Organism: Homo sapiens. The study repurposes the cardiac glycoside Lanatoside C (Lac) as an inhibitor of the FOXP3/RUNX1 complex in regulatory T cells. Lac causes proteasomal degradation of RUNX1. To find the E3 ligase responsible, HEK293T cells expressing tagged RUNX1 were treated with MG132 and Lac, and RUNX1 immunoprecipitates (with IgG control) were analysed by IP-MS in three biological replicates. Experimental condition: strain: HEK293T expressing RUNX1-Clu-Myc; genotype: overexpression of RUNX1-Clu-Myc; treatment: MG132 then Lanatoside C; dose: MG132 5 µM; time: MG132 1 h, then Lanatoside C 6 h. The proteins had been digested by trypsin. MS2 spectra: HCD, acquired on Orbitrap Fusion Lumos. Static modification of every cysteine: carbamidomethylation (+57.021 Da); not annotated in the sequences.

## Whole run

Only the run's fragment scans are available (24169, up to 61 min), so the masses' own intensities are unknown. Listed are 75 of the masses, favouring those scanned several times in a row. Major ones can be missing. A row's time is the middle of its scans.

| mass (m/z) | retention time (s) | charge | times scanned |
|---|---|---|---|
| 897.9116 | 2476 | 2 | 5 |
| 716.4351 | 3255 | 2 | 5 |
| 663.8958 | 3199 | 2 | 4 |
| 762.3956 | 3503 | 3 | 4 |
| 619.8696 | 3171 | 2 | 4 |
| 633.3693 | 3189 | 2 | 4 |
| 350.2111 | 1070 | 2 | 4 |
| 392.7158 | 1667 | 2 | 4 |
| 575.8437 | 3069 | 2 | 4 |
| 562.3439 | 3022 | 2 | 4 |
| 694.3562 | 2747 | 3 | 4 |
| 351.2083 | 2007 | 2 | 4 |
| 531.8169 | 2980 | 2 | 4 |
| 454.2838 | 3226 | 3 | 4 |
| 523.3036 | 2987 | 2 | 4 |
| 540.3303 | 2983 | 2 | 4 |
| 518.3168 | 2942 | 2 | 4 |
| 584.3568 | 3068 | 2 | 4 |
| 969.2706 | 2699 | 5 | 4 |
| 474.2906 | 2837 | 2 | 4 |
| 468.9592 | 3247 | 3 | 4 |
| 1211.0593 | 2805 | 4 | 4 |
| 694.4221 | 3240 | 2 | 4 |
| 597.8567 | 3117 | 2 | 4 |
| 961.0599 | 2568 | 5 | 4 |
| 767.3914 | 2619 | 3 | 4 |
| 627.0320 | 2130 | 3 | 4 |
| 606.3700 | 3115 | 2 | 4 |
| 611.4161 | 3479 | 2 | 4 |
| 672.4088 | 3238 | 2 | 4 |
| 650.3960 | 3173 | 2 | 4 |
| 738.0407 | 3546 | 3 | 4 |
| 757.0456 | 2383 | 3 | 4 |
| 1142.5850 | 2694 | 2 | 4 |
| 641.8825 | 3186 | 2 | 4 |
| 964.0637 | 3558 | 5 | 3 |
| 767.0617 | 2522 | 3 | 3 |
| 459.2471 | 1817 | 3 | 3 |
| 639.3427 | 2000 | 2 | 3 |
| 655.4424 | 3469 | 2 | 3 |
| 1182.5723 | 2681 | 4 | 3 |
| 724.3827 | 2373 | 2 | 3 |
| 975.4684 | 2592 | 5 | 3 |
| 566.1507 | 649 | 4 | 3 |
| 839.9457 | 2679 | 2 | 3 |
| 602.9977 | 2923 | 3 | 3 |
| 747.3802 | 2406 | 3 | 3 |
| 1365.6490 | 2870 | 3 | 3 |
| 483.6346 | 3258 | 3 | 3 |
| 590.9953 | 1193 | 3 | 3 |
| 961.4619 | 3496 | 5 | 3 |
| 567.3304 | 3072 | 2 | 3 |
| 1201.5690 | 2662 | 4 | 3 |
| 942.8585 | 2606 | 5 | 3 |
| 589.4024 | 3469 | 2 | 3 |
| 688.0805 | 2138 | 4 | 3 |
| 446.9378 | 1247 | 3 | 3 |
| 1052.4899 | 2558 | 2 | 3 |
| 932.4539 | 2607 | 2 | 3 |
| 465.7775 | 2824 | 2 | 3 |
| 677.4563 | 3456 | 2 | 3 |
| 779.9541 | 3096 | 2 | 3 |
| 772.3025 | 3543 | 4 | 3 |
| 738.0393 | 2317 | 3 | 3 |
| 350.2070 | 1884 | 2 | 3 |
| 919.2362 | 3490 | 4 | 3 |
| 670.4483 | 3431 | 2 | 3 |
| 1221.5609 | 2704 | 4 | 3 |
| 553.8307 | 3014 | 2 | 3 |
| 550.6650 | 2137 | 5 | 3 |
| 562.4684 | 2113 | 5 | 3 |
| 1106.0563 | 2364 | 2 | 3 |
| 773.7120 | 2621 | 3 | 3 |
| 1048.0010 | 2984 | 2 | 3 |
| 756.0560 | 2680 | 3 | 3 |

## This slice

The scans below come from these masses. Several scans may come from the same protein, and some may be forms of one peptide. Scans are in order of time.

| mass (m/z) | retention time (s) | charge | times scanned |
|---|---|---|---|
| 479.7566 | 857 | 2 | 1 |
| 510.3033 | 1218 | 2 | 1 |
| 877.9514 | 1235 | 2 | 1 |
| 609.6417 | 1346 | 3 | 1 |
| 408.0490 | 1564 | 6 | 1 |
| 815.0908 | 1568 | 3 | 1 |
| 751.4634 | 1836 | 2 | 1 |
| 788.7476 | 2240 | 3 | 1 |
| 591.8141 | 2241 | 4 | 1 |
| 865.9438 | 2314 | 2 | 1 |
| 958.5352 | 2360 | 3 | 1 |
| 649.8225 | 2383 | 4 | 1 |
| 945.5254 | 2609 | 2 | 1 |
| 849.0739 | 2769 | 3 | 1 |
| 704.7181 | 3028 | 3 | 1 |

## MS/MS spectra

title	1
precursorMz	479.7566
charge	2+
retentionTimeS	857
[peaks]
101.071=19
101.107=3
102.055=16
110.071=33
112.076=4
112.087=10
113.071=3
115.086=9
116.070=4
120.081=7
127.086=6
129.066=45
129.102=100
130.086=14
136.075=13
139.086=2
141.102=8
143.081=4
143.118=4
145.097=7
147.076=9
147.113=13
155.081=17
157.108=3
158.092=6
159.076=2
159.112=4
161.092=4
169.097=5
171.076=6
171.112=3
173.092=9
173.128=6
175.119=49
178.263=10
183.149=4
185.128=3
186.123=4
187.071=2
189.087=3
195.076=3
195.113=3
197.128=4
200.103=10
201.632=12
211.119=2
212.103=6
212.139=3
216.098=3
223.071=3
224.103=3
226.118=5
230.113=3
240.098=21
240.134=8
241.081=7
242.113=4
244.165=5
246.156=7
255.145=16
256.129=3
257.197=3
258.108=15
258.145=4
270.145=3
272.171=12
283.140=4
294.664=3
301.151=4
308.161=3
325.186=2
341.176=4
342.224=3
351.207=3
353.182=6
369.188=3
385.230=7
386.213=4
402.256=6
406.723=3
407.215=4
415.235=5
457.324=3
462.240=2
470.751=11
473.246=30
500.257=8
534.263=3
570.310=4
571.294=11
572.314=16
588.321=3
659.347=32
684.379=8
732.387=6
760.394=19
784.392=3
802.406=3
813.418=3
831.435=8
Plausible peptides:
* EQLADARR, 0.95
Protein: DNA topoisomerase 1 (TOP1, P11387)
Fragment assignments: 101.071 = imm(Q) | 102.055 = a1 | 112.087 = imm(R-NH3) | 157.108 = y1-H2O | 158.092 = y1-NH3 | 175.119 = y1 | 230.113 = a2 | 240.098 = b2-H2O | 241.081 = b2-NH3 | 258.108 = b2 | 294.664 = y5(2+) | 351.207 = y6(2+) | 353.182 = b3-H2O | 385.230 = y3-NH3 | 402.256 = y3 | 406.723 = y7-NH3(2+) | 415.235 = y7(2+) | 470.751 = precursor-H2O(2+) | 500.257 = y4-NH3 | 570.310 = y5-H2O | 571.294 = y5-NH3 | 588.321 = y5 | 684.379 = y6-NH3 | 784.392 = b7
Probable co-eluting peptide: GAATSVSNPR/2 at m/z 480.25, with 129.066 = b2 | 200.103 = b3 | 272.171 = y2 | 301.151 = b4 | 386.213 = y3 | 473.246 = y4 | 572.314 = y5 | 659.347 = y6 | 760.394 = y7 | 831.435 = y8

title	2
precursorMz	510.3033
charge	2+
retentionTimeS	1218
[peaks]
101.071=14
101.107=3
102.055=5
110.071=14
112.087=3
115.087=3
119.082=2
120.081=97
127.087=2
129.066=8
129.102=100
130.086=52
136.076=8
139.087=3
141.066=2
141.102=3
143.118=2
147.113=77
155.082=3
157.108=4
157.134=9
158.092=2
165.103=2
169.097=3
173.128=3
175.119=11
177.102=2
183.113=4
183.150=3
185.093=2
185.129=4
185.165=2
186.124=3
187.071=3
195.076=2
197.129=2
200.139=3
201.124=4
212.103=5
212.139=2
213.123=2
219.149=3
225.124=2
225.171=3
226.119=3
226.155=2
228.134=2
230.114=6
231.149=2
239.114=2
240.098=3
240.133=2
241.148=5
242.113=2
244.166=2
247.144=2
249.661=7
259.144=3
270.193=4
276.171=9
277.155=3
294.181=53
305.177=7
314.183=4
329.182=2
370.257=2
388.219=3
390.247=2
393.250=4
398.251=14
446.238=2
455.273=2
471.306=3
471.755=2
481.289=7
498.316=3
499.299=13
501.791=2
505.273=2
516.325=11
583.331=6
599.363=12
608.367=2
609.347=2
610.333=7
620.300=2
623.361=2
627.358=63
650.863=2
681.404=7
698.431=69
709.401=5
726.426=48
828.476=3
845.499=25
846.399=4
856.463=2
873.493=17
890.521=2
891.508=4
Plausible peptides:
* RLQTQVFK, 0.99
Protein: Small ribosomal subunit protein uS4 (RPS9, P46781)
Fragment assignments: 101.071 = imm(Q) | 101.107 = imm(K) | 112.087 = imm(R-NH3) | 120.081 = imm(F) | 129.102 = y1-H2O | 130.086 = y1-NH3 | 147.113 = y1 | 200.139 = internal QV-CO | 212.103 = internal QT-H2O | 219.149 = internal VF-CO | 228.134 = internal QV | 230.114 = internal QT | 241.148 = b4-H2O(2+) | 247.144 = internal VF | 270.193 = b2 | 276.171 = y2-H2O | 277.155 = y2-NH3 | 294.181 = y2 | 305.177 = b5-H2O(2+) | 314.183 = b5(2+) | 329.182 = internal TQV | 370.257 = a3 | 393.250 = y3 | 398.251 = b3 | 471.306 = a4 | 481.289 = b4-H2O | 499.299 = b4 | 501.791 = precursor-NH3(2+) | 599.363 = a5 | 609.347 = b5-H2O | 610.333 = b5-NH3 | 627.358 = b5 | 698.431 = a6 | 709.401 = b6-NH3 | 726.426 = b6 | 845.499 = a7 | 856.463 = b7-NH3 | 873.493 = b7
Probable co-eluting peptide: ALLQQQPEDDSKR/3 at m/z 509.93, with 175.119 = y1 | 185.129 = b2 | 390.247 = y3 | 505.273 = y4 | 620.300 = y5 | 846.399 = y7

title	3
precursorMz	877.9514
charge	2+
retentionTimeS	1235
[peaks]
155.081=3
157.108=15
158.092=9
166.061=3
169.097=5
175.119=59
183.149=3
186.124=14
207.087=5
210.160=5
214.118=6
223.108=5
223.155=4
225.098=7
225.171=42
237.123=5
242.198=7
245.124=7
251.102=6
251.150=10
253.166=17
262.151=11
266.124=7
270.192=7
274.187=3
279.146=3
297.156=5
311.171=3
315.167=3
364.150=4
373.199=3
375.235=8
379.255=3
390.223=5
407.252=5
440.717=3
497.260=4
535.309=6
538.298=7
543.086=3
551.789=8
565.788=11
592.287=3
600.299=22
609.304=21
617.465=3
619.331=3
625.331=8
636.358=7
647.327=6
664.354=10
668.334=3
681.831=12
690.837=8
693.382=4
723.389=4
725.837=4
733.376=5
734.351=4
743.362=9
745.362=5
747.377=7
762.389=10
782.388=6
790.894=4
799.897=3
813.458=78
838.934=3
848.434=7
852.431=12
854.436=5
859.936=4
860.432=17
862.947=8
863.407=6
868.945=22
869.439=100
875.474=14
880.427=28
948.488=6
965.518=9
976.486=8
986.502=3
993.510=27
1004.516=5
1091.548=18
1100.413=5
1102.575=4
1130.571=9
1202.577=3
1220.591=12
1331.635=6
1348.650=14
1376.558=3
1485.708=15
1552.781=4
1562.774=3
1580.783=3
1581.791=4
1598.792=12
Plausible peptides:
* RIHQESELHSYLSR, 0.99
Protein: E3 ubiquitin-protein ligase CHIP (STUB1, Q9UNE7)
Fragment assignments: 157.108 = y1-H2O | 158.092 = y1-NH3 | 175.119 = y1 | 207.087 = internal HS-H2O | 223.108 = internal SY-CO | 223.155 = internal IH-CO | 225.098 = internal HS | 242.198 = a2 | 245.124 = y2-NH3 | 251.102 = internal SY | 251.150 = internal IH | 253.166 = b2-NH3 | 262.151 = y2 | 266.124 = internal HQ | 270.192 = b2 | 375.235 = y3 | 379.255 = a3 | 390.223 = b3-NH3 | 407.252 = b3 | 440.717 = b7(2+) | 497.260 = b8(2+) | 535.309 = b4 | 538.298 = y4 | 565.788 = b9(2+) | 600.299 = b10-H2O(2+) | 609.304 = b10(2+) | 625.331 = y5 | 636.358 = a5 | 647.327 = b5-NH3 | 664.354 = b5 | 681.831 = b11-H2O(2+) | 690.837 = b11(2+) | 733.376 = b6-H2O | 734.351 = b6-NH3 | 743.362 = y12(2+) | 745.362 = y6-NH3 | 747.377 = b12(2+) | 762.389 = y6 | 782.388 = b13-NH3(2+) | 790.894 = b13(2+) | 799.897 = y13(2+) | 852.431 = a7 | 863.407 = b7-NH3 | 868.945 = precursor-H2O(2+) | 869.439 = precursor-NH3(2+) | 875.474 = y7 | 880.427 = b7 | 965.518 = a8 | 976.486 = b8-NH3 | 986.502 = y8-H2O | 993.510 = b8 | 1004.516 = y8 | 1091.548 = y9 | 1102.575 = a9 | 1130.571 = b9 | 1202.577 = y10-H2O | 1220.591 = y10 | 1348.650 = y11 | 1485.708 = y12 | 1552.781 = a13 | 1562.774 = b13-H2O | 1580.783 = b13 | 1581.791 = b13 M+1 | 1598.792 = y13

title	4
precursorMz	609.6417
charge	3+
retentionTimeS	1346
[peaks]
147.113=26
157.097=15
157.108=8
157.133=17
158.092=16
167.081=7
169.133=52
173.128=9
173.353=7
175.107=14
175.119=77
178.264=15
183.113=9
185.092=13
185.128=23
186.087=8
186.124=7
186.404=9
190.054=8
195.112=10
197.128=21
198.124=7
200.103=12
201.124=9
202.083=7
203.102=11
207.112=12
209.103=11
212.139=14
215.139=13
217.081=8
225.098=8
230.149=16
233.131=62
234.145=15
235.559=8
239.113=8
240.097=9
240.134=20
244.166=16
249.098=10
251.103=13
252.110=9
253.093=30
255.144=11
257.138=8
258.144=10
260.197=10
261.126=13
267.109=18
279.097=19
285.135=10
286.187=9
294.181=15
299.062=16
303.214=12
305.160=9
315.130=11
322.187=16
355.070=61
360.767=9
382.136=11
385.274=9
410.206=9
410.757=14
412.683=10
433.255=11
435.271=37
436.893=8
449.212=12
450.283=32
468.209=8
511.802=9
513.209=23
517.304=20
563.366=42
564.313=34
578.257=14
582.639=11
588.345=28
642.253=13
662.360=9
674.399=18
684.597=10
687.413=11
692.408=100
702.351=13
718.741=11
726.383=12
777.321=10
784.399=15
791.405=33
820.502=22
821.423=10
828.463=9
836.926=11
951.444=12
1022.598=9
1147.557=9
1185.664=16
Plausible peptides:
* M(ox)LDHEYTTKEIFRK, 0.99
Protein: DNA topoisomerase 1 (TOP1, P11387)
Fragment assignments: 147.113 = y1 | 197.128 = b2-CH4SO | 233.131 = a2 | 261.126 = b2 | 286.187 = y2-NH3 | 303.214 = y2 | 382.136 = internal DHE | 410.757 = y6(2+) | 433.255 = y3-NH3 | 449.212 = b4-CH4SO | 450.283 = y3 | 511.802 = y8(2+) | 513.209 = b4 | 563.366 = y4 | 578.257 = b5-CH4SO | 642.253 = b5 | 674.399 = y5-H2O | 692.408 = y5 | 726.383 = y11(2+) | 820.502 = y6 | 1022.598 = y8 | 1185.664 = y9

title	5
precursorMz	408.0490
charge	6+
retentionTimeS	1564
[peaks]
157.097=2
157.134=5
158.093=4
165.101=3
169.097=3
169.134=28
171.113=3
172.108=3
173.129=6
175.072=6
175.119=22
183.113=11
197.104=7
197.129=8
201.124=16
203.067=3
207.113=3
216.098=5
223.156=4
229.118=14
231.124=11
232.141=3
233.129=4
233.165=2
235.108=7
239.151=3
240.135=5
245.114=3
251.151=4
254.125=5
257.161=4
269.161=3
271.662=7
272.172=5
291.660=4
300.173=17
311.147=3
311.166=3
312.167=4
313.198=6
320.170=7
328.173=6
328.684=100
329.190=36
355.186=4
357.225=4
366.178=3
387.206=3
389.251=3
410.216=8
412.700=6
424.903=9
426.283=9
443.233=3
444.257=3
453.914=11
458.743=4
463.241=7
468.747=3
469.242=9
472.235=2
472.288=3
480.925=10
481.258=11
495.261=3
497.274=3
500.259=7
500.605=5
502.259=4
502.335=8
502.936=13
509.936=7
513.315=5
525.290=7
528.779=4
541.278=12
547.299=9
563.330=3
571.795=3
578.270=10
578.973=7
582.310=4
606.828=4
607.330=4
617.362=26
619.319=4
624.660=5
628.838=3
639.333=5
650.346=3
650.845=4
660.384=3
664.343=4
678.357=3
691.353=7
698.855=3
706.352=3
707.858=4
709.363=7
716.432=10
Plausible peptides:
* LDSQKHIDFSLRSPYGGGRPGR, 0.99
Protein: Small ribosomal subunit protein uS4 (RPS9, P46781)
Fragment assignments: 158.093 = y1-NH3 | 165.101 = y3(2+) | 175.072 = internal DS-CO | 175.119 = y1 | 201.124 = a2 | 203.067 = internal DS | 207.113 = internal FS-CO | 216.098 = internal SQ | 223.156 = internal HI-CO | 229.118 = b2 | 232.141 = y2 | 235.108 = internal FS | 251.151 = internal HI | 257.161 = internal QK | 271.662 = y5(2+) | 291.660 = y6-NH3(2+) | 300.173 = y6(2+) | 312.167 = y3-NH3 | 320.170 = y7-NH3(2+) | 328.173 = internal GGGR | 328.684 = y7(2+) | 329.190 = y3 | 355.186 = b6(2+) | 357.225 = internal SLR | 366.178 = internal HID | 387.206 = y11(3+) | 410.216 = y8(2+) | 424.903 = y12(3+) | 444.257 = internal SLRS | 453.914 = y13(3+) | 458.743 = y9(2+) | 469.242 = b8(2+) | 480.925 = b12(3+) | 481.258 = b12(3+) M+1 | 502.259 = y10(2+) | 502.936 = y14(3+) | 509.936 = b13(3+) | 525.290 = y5-NH3 | 541.278 = y15(3+) | 571.795 = y11-NH3(2+) | 578.973 = y16(3+) | 582.310 = y6-NH3 | 624.660 = y17(3+) | 639.333 = y7-NH3 | 691.353 = b6-H2O | 709.363 = b6

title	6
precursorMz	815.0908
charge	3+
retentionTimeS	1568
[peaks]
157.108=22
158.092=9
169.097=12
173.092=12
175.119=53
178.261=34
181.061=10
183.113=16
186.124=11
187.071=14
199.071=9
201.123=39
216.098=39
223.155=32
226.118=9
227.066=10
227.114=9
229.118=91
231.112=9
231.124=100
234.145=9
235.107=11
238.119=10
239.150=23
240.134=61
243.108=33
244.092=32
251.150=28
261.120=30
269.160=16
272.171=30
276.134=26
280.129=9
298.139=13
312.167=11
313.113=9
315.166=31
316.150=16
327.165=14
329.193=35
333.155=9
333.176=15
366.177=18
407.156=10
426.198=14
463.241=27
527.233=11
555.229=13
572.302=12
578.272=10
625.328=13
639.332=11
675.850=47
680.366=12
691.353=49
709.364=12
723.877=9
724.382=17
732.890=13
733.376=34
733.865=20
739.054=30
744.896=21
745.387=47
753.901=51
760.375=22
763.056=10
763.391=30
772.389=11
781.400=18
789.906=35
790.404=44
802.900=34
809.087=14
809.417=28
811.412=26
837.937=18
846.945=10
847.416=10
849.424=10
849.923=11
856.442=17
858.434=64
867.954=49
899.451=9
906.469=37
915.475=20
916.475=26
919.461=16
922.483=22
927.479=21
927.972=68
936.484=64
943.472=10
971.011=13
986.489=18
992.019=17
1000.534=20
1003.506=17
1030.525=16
Same neutral mass as scan 5, in a different charge state and at about the same time. Recurring here: scan 5's b2, b6, y1 and y3.
Plausible peptides:
* LDSQKHIDFSLRSPYGGGRPGR, 0.99
Protein: Small ribosomal subunit protein uS4 (RPS9, P46781)
Fragment assignments: 157.108 = y1-H2O | 158.092 = y1-NH3 | 175.119 = y1 | 201.123 = a2 | 229.118 = b2 | 298.139 = b3-H2O | 312.167 = y3-NH3 | 316.150 = b3 | 329.193 = y3 | 366.177 = internal HID | 426.198 = b4-H2O | 572.302 = b5 | 639.332 = y7-NH3 | 680.366 = y13(2+) | 691.353 = b6-H2O | 709.364 = b6 | 739.054 = y20(3+) | 744.896 = y14-H2O(2+) | 745.387 = y14-NH3(2+) | 753.901 = y14(2+) | 802.900 = y15-NH3(2+) | 809.087 = precursor-H2O(3+) | 809.417 = precursor-NH3(3+) | 811.412 = y15(2+) | 867.954 = y16(2+) | 899.451 = y9-NH3 | 916.475 = y9 | 919.461 = b8-H2O | 927.479 = y17-H2O(2+) | 927.972 = y17-NH3(2+) | 936.484 = y17(2+) | 986.489 = y10-NH3 | 992.019 = y18-NH3(2+) | 1000.534 = y18(2+) | 1003.506 = y10

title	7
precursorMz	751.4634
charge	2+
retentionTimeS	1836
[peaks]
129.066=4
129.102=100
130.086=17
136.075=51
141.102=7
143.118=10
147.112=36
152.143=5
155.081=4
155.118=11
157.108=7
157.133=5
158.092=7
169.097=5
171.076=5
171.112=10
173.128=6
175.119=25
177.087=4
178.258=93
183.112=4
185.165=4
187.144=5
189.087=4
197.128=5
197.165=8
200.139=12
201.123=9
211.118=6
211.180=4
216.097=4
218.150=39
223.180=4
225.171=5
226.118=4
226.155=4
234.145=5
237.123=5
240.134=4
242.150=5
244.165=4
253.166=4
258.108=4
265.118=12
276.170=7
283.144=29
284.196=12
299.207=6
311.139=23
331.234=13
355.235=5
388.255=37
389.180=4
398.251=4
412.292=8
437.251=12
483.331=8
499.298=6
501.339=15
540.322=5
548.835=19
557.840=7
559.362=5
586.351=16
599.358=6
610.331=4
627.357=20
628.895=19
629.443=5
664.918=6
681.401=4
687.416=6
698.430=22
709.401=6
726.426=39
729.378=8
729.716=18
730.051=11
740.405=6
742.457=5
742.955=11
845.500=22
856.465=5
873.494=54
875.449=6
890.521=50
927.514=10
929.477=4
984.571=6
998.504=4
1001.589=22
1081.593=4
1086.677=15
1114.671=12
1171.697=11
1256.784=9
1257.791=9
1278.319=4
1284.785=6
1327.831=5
Against scan 2, this peptide measures about 482.32 Da heavier. The peaks in common include scan 2's b3, b4, b5, b6, b7 and y1.
Plausible peptides:
* RLQTQVFKLGLAK, 0.99
Protein: Small ribosomal subunit protein uS4 (RPS9, P46781)
Fragment assignments: 129.102 = y1-H2O | 130.086 = y1-NH3 | 147.112 = y1 | 200.139 = y2-H2O | 201.123 = y2-NH3 | 218.150 = y2 | 242.150 = internal GLA | 253.166 = b2-NH3 | 284.196 = internal LGL | 299.207 = internal KLG | 331.234 = y3 | 355.235 = internal LGLA | 388.255 = y4 | 398.251 = b3 | 412.292 = internal KLGL | 437.251 = b7(2+) | 499.298 = b4 | 501.339 = y5 | 548.835 = b9-H2O(2+) | 557.840 = b9(2+) | 586.351 = b10(2+) | 599.358 = a5 | 610.331 = b5-NH3 | 627.357 = b5 | 698.430 = a6 | 709.401 = b6-NH3 | 726.426 = b6 | 742.457 = precursor-H2O(2+) | 742.955 = precursor-NH3(2+) | 845.500 = a7 | 856.465 = b7-NH3 | 873.494 = b7 | 984.571 = b8-NH3 | 1001.589 = b8 | 1086.677 = a9 | 1114.671 = b9 | 1171.697 = b10 | 1256.784 = a11 | 1257.791 = a11 M+1 | 1284.785 = b11

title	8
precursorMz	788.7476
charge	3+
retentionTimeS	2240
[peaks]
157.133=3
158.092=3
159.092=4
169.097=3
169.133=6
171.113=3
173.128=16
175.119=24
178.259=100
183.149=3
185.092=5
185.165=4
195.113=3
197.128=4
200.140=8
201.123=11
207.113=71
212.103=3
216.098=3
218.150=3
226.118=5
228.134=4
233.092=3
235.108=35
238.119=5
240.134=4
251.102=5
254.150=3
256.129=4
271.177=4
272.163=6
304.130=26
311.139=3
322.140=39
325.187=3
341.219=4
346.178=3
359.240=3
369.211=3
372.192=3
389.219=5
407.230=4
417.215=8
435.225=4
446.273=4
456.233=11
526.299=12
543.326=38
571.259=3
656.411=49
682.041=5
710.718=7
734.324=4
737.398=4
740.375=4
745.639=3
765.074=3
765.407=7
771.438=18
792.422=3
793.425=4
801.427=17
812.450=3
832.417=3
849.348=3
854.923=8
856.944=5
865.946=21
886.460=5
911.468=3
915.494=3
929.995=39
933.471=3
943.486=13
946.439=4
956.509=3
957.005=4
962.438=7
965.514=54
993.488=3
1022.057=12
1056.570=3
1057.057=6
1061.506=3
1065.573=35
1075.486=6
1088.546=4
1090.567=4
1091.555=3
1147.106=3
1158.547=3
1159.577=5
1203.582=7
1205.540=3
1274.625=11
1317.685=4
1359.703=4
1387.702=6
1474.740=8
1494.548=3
Plausible peptides:
* AYSLAKEQRLNFGDDIPSALR, 0.99
Protein: E3 ubiquitin-protein ligase CHIP (STUB1, Q9UNE7)
Fragment assignments: 158.092 = y1-NH3 | 173.128 = internal SL-CO | 175.119 = y1 | 185.092 = internal PS | 200.140 = internal AK | 201.123 = internal SL | 207.113 = a2 | 228.134 = internal LN | 233.092 = internal YS-H2O | 235.108 = b2 | 238.119 = internal PSA-H2O | 251.102 = internal YS | 254.150 = internal SLA-H2O | 256.129 = internal PSA | 271.177 = y2-NH3 | 272.163 = internal SLA | 304.130 = b3-H2O | 322.140 = b3 | 359.240 = y3 | 369.211 = internal IPSA | 407.230 = a4 | 417.215 = b4-H2O | 435.225 = b4 | 446.273 = y4 | 526.299 = y5-NH3 | 543.326 = y5 | 656.411 = y6 | 710.718 = y19(3+) | 737.398 = y13(2+) | 765.074 = y20(3+) | 765.407 = y20(3+) M+1 | 771.438 = y7 | 792.422 = y14-H2O(2+) | 801.427 = y14(2+) | 854.923 = b15(2+) | 856.944 = y15-H2O(2+) | 865.946 = y15(2+) | 886.460 = y8 | 911.468 = b16(2+) | 929.995 = y16(2+) | 943.486 = y9 | 956.509 = y17-H2O(2+) | 957.005 = y17-NH3(2+) | 965.514 = y17(2+) | 1022.057 = y18(2+) | 1056.570 = y19-H2O(2+) | 1057.057 = y19-NH3(2+) | 1065.573 = y19(2+) | 1147.106 = y20(2+) | 1317.685 = y12
Probable co-eluting peptide: DSFDDRGPSLNPVLDYDHGSR/3 at m/z 788.03, with 456.233 = y4 | 571.259 = y5 | 734.324 = y6 | 849.348 = y7 | 962.438 = y8 | 1061.506 = y9

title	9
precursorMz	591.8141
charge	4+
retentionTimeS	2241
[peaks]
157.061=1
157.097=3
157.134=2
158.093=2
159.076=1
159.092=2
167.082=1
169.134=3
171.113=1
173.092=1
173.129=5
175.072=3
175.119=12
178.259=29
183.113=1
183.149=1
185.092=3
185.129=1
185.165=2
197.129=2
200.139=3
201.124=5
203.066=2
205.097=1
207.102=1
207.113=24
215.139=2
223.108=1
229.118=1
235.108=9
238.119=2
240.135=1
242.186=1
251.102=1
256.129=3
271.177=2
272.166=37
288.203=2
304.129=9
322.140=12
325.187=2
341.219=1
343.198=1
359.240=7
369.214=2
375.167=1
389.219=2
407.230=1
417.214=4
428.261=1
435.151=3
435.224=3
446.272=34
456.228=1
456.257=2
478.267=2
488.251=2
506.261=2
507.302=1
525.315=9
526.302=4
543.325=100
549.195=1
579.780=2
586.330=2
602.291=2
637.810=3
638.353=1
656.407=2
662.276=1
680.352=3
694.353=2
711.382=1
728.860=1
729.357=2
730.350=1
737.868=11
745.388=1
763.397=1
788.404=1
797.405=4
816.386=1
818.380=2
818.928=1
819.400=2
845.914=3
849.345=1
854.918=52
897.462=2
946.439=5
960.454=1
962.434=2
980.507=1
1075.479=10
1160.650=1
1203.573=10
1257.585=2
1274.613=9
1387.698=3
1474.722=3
The same neutral mass as scan 8, in a different charge state and at about the same time. The peaks in common include scan 8's b3, b4, b15(2+), y1, y3, y4, y5 and y6.
Plausible peptides:
* AYSLAKEQRLNFGDDIPSALR, 0.99
Protein: E3 ubiquitin-protein ligase CHIP (STUB1, Q9UNE7)
Fragment assignments: 157.097 = internal PS-CO | 157.134 = internal LA-CO | 158.093 = y1-NH3 | 159.076 = internal SA | 167.082 = internal PS-H2O | 173.129 = internal SL-CO | 175.119 = y1 | 183.113 = internal SL-H2O | 185.092 = internal PS | 185.129 = internal LA | 200.139 = internal AK | 201.124 = internal SL | 205.097 = internal FG | 207.113 = a2 | 223.108 = internal YS-CO | 229.118 = internal DI | 235.108 = b2 | 238.119 = internal PSA-H2O | 251.102 = internal YS | 256.129 = internal PSA | 271.177 = y2-NH3 | 272.166 = y5(2+) | 288.203 = y2 | 304.129 = b3-H2O | 322.140 = b3 | 359.240 = y3 | 369.214 = internal IPSA | 407.230 = a4 | 417.214 = b4-H2O | 428.261 = y4-H2O | 435.151 = internal FGDD | 435.224 = b4 | 446.272 = y4 | 478.267 = a5 | 488.251 = b5-H2O | 506.261 = b5 | 525.315 = y5-H2O | 526.302 = y5-NH3 | 543.325 = y5 | 656.407 = y6 | 711.382 = b12(2+) | 745.388 = b7-H2O | 763.397 = b7 | 788.404 = b14-H2O(2+) | 797.405 = b14(2+) | 845.914 = b15-H2O(2+) | 854.918 = b15(2+) | 1160.650 = b10

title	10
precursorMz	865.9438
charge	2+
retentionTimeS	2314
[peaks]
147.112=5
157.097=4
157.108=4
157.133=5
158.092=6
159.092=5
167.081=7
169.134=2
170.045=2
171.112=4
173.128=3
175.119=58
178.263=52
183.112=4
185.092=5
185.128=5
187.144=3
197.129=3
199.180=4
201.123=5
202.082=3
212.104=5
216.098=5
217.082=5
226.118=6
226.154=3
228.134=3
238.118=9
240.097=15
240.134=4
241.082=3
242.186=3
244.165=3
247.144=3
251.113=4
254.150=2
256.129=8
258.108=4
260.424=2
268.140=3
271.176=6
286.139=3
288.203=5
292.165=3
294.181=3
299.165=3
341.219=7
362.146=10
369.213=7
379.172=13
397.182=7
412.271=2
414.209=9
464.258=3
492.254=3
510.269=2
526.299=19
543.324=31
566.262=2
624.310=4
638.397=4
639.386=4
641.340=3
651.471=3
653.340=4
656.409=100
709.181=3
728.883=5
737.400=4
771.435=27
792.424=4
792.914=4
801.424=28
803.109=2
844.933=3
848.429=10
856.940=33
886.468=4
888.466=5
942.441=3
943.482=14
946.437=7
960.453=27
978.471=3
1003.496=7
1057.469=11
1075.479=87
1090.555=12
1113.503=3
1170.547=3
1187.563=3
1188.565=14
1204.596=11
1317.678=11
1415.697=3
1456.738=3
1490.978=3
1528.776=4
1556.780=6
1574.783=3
Against scan 8, the neutral mass is about 633.35 Da lighter. Recurring here: that scan's y5, y6, y7, y8, y9, y12, y13(2+) and y14(2+).
Plausible peptides:
* EQRLNFGDDIPSALR, 0.99
Protein: E3 ubiquitin-protein ligase CHIP (STUB1, Q9UNE7)
Fragment assignments: 157.097 = internal PS-CO | 157.108 = y1-H2O | 157.133 = internal AL-CO | 158.092 = y1-NH3 | 167.081 = internal PS-H2O | 175.119 = y1 | 185.092 = internal PS | 185.128 = internal AL | 228.134 = internal LN | 238.118 = internal PSA-H2O | 240.097 = b2-H2O | 241.082 = b2-NH3 | 256.129 = internal PSA | 258.108 = b2 | 271.176 = y2-NH3 | 288.203 = y2 | 369.213 = internal IPSA | 397.182 = b3-NH3 | 414.209 = b3 | 510.269 = b4-NH3 | 526.299 = y5-NH3 | 543.324 = y5 | 624.310 = b5-NH3 | 638.397 = y6-H2O | 639.386 = y6-NH3 | 641.340 = b5 | 656.409 = y6 | 728.883 = y13-NH3(2+) | 737.400 = y13(2+) | 771.435 = y7 | 792.424 = y14-H2O(2+) | 792.914 = y14-NH3(2+) | 801.424 = y14(2+) | 856.940 = precursor-H2O(2+) | 886.468 = y8 | 942.441 = b8-H2O | 943.482 = y9 | 960.453 = b8 | 1057.469 = b9-H2O | 1075.479 = b9 | 1090.555 = y10 | 1170.547 = b10-H2O | 1187.563 = y11-NH3 | 1188.565 = b10 | 1204.596 = y11 | 1317.678 = y12 | 1528.776 = a14 | 1556.780 = b14

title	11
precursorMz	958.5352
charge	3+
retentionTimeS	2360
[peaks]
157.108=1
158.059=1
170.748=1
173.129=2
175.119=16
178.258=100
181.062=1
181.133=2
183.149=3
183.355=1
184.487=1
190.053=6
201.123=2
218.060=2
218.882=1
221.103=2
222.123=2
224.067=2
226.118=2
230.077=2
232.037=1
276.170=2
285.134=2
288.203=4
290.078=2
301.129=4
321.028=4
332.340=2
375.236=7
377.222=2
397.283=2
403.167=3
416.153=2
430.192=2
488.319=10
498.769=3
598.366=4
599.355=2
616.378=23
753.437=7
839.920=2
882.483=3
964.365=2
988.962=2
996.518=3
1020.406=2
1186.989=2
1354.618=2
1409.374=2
Plausible peptides: not identified

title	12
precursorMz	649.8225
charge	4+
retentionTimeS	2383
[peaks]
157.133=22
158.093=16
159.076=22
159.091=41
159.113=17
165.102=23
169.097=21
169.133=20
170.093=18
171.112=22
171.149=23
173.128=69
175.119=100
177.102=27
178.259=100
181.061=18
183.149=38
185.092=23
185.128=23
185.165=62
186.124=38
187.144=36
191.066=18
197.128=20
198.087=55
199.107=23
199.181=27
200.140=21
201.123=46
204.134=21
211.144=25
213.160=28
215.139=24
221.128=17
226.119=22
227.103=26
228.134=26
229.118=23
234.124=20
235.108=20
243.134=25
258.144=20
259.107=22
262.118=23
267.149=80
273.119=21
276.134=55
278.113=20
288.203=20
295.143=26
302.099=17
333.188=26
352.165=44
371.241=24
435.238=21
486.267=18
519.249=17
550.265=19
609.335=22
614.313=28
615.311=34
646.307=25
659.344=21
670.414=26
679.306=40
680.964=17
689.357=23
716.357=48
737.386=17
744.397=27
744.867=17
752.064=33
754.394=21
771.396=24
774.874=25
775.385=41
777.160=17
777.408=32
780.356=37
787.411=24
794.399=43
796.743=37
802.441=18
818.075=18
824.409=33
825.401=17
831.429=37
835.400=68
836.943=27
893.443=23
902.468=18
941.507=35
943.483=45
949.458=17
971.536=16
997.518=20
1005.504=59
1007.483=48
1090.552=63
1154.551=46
Plausible peptides:
* GSAGPM(ox)RLYVGSLHFNITEDM(ox)LR, 0.99
Protein: RNA-binding protein 39 (RBM39, Q14498)
Fragment assignments: 158.093 = y1-NH3 | 175.119 = y1 | 198.087 = b3-H2O | 226.119 = internal AGP | 258.144 = internal GSL | 273.119 = b4 | 288.203 = y2 | 352.165 = b5-H2O | 371.241 = y3-CH4SO | 435.238 = y3 | 486.267 = y4-CH4SO | 550.265 = y4 | 614.313 = y10-CH4SO(2+) | 615.311 = y5-CH4SO | 646.307 = y10(2+) | 679.306 = y5 | 716.357 = y6-CH4SO | 774.874 = y13(2+) | 775.385 = y19(3+) | 780.356 = y6 | 794.399 = y20(3+) | 818.075 = y21(3+) | 824.409 = y14(2+) | 893.443 = y7 | 943.483 = y8-CH4SO | 949.458 = b9 | 1007.483 = y8 | 1090.552 = y9-CH4SO | 1154.551 = y9

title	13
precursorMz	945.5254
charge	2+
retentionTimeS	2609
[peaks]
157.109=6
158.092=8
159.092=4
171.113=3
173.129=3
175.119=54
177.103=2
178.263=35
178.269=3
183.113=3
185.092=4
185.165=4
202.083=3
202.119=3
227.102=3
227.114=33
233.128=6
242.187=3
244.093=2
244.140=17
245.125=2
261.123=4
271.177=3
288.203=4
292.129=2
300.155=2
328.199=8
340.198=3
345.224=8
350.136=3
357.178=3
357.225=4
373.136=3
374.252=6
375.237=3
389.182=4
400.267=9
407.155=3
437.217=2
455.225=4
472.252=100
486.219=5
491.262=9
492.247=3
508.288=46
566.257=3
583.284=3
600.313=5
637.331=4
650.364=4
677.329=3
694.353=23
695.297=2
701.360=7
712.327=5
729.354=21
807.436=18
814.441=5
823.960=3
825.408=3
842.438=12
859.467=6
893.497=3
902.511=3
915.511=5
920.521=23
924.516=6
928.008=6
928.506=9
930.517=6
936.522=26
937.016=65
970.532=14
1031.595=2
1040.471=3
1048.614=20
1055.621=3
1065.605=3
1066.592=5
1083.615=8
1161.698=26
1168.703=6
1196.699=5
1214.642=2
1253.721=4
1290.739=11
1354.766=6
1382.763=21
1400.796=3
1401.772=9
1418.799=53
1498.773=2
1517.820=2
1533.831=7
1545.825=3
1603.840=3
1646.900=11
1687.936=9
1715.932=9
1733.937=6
Plausible peptides:
* SRLDQELKLIGEYGLR, 0.99
Protein: Small ribosomal subunit protein uS4 (RPS9, P46781)
Fragment assignments: 157.109 = y1-H2O | 158.092 = y1-NH3 | 171.113 = internal IG | 175.119 = y1 | 227.114 = b2-NH3 | 242.187 = internal LK | 244.093 = internal DQ | 244.140 = b2 | 271.177 = y2-NH3 | 288.203 = y2 | 300.155 = internal IGE | 328.199 = y3-NH3 | 340.198 = b3-NH3 | 345.224 = y3 | 350.136 = internal GEY | 357.178 = internal LDQ | 357.225 = b3 | 373.136 = internal DQE | 407.155 = internal GEYG | 455.225 = b4-NH3 | 472.252 = b4 | 486.219 = internal LDQE | 491.262 = y4-NH3 | 508.288 = y4 | 583.284 = b5-NH3 | 600.313 = b5 | 637.331 = y5 | 677.329 = y6-NH3 | 694.353 = y6 | 701.360 = a6 | 712.327 = b6-NH3 | 729.354 = b6 | 807.436 = y7 | 814.441 = a7 | 823.960 = y14(2+) | 825.408 = b7-NH3 | 842.438 = b7 | 893.497 = y15-NH3(2+) | 902.511 = y8-H2O | 920.521 = y8 | 936.522 = precursor-H2O(2+) | 937.016 = precursor-NH3(2+) | 970.532 = b8 | 1031.595 = y9-NH3 | 1048.614 = y9 | 1055.621 = a9 | 1065.605 = b9-H2O | 1066.592 = b9-NH3 | 1083.615 = b9 | 1161.698 = y10 | 1168.703 = a10 | 1196.699 = b10 | 1253.721 = b11 | 1290.739 = y11 | 1354.766 = a12 | 1382.763 = b12 | 1400.796 = y12-H2O | 1401.772 = y12-NH3 | 1418.799 = y12 | 1533.831 = y13 | 1545.825 = b13 | 1646.900 = y14 | 1687.936 = a15 | 1715.932 = b15

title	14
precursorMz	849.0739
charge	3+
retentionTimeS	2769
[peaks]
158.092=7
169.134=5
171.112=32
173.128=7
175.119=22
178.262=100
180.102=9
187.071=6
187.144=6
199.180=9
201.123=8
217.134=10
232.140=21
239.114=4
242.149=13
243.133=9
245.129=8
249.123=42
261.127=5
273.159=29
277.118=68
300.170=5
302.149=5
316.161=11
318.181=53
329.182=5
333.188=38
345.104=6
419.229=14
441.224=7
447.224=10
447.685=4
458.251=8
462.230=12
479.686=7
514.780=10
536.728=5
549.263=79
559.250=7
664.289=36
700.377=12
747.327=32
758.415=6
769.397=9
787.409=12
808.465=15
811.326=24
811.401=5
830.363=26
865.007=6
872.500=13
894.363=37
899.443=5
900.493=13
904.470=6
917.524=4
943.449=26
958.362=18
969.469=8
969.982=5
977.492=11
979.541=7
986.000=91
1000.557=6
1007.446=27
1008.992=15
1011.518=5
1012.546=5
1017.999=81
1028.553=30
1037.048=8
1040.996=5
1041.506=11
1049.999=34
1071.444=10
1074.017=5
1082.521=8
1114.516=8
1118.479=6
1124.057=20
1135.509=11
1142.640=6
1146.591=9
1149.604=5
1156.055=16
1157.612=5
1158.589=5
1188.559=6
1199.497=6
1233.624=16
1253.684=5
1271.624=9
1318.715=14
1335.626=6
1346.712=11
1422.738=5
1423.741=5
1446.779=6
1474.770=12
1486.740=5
Plausible peptides:
* GIFEPFGRIESIQLM(ox)M(ox)DSETGR, 0.99
Protein: RNA-binding protein 39 (RBM39, Q14498)
Fragment assignments: 158.092 = y1-NH3 | 171.112 = b2 | 175.119 = y1 | 232.140 = y2 | 300.170 = b3-H2O | 302.149 = internal PFG | 316.161 = y3-NH3 | 318.181 = b3 | 329.182 = internal SIQ | 333.188 = y3 | 419.229 = a4 | 447.224 = b4 | 447.685 = y8-CH4SO(2+) | 458.251 = internal PFGR | 462.230 = y4 | 479.686 = y8(2+) | 549.263 = y5 | 664.289 = y6 | 700.377 = internal PFGRIE | 747.327 = y7-CH4SO | 811.326 = y7 | 894.363 = y8-CH4SO | 904.470 = b8 | 958.362 = y8 | 1007.446 = y9-CH4SO | 1017.999 = y18-CH4SO(2+) | 1040.996 = y18-H2O(2+) | 1041.506 = y18-H2O(2+) M+1 | 1049.999 = y18(2+) | 1071.444 = y9 | 1082.521 = y19-CH4SO(2+) | 1114.516 = y19(2+) | 1135.509 = y10-CH4SO | 1146.591 = b10 | 1199.497 = y10 | 1233.624 = b11 | 1318.715 = a12 | 1335.626 = y12-CH4SO | 1346.712 = b12 | 1446.779 = a13 | 1474.770 = b13

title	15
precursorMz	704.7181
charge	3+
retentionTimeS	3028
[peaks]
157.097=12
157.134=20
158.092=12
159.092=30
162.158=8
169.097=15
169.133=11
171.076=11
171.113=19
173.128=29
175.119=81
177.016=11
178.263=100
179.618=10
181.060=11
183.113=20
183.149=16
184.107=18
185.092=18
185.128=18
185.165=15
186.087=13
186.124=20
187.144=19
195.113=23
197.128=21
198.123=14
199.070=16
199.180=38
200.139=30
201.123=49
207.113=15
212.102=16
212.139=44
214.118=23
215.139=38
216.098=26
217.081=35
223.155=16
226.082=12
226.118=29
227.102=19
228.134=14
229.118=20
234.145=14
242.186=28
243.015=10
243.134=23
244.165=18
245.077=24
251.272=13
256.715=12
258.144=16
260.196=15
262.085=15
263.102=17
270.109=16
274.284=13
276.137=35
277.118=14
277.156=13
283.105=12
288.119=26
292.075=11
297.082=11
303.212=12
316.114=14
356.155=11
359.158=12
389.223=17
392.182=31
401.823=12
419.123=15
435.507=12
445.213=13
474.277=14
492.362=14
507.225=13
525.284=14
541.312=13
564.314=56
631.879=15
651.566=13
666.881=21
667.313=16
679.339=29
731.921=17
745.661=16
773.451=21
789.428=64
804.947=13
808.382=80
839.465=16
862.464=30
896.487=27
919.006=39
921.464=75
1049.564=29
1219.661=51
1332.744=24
Plausible peptides:
* M(ox)KLDYILGLKIEDFLER, 0.99
Protein: Small ribosomal subunit protein uS4 (RPS9, P46781)
Fragment assignments: 158.092 = y1-NH3 | 175.119 = y1 | 195.113 = b3(2+) | 212.139 = b2-CH4SO | 276.137 = b2 | 389.223 = b3 | 392.182 = internal LDY | 525.284 = y8(2+) | 564.314 = y4 | 666.881 = y11(2+) | 667.313 = b5 | 679.339 = y5 | 804.947 = y13(2+) | 808.382 = y6 | 862.464 = y14(2+) | 896.487 = b15-NH3(2+) | 919.006 = y15(2+) | 921.464 = y7 | 1049.564 = y8 | 1219.661 = y10 | 1332.744 = y11

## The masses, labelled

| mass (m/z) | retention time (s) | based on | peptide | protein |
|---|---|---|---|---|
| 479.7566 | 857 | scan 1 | EQLADARR | TOP1 |
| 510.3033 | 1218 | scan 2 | RLQTQVFK | RPS9 |
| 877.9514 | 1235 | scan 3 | RIHQESELHSYLSR | STUB1 |
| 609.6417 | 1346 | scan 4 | M(ox)LDHEYTTKEIFRK | TOP1 |
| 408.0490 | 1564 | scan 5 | LDSQKHIDFSLRSPYGGGRPGR | RPS9 |
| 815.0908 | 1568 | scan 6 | LDSQKHIDFSLRSPYGGGRPGR | RPS9 |
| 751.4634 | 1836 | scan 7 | RLQTQVFKLGLAK | RPS9 |
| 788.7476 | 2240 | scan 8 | AYSLAKEQRLNFGDDIPSALR | STUB1 |
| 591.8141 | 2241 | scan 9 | AYSLAKEQRLNFGDDIPSALR | STUB1 |
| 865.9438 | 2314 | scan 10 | EQRLNFGDDIPSALR | STUB1 |
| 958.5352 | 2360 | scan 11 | no label | - |
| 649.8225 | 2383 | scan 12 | GSAGPM(ox)RLYVGSLHFNITEDM(ox)LR | RBM39 |
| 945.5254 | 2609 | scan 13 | SRLDQELKLIGEYGLR | RPS9 |
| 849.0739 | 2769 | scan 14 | GIFEPFGRIESIQLM(ox)M(ox)DSETGR | RBM39 |
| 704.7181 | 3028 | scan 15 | M(ox)KLDYILGLKIEDFLER | RPS9 |

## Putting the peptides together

- Scans 1 and 4: 2 peptides of DNA topoisomerase 1 (TOP1, P11387). These scans cover residues 263-276 and 656-663 of its 765 residues.
- Scans 2, 5, 6, 7, 13 and 15: 5 peptides of Small ribosomal subunit protein uS4 (RPS9, P46781). These scans cover residues 23-38, 92-121 and 151-172 of its 194 residues.
- Scans 3, 8, 9 and 10: 3 peptides of E3 ubiquitin-protein ligase CHIP (STUB1, Q9UNE7). These scans cover residues 120-140 and 154-167 of its 303 residues.
- Scans 12 and 14: 2 peptides of RNA-binding protein 39 (RBM39, Q14498). These scans cover residues 245-289 of its 530 residues.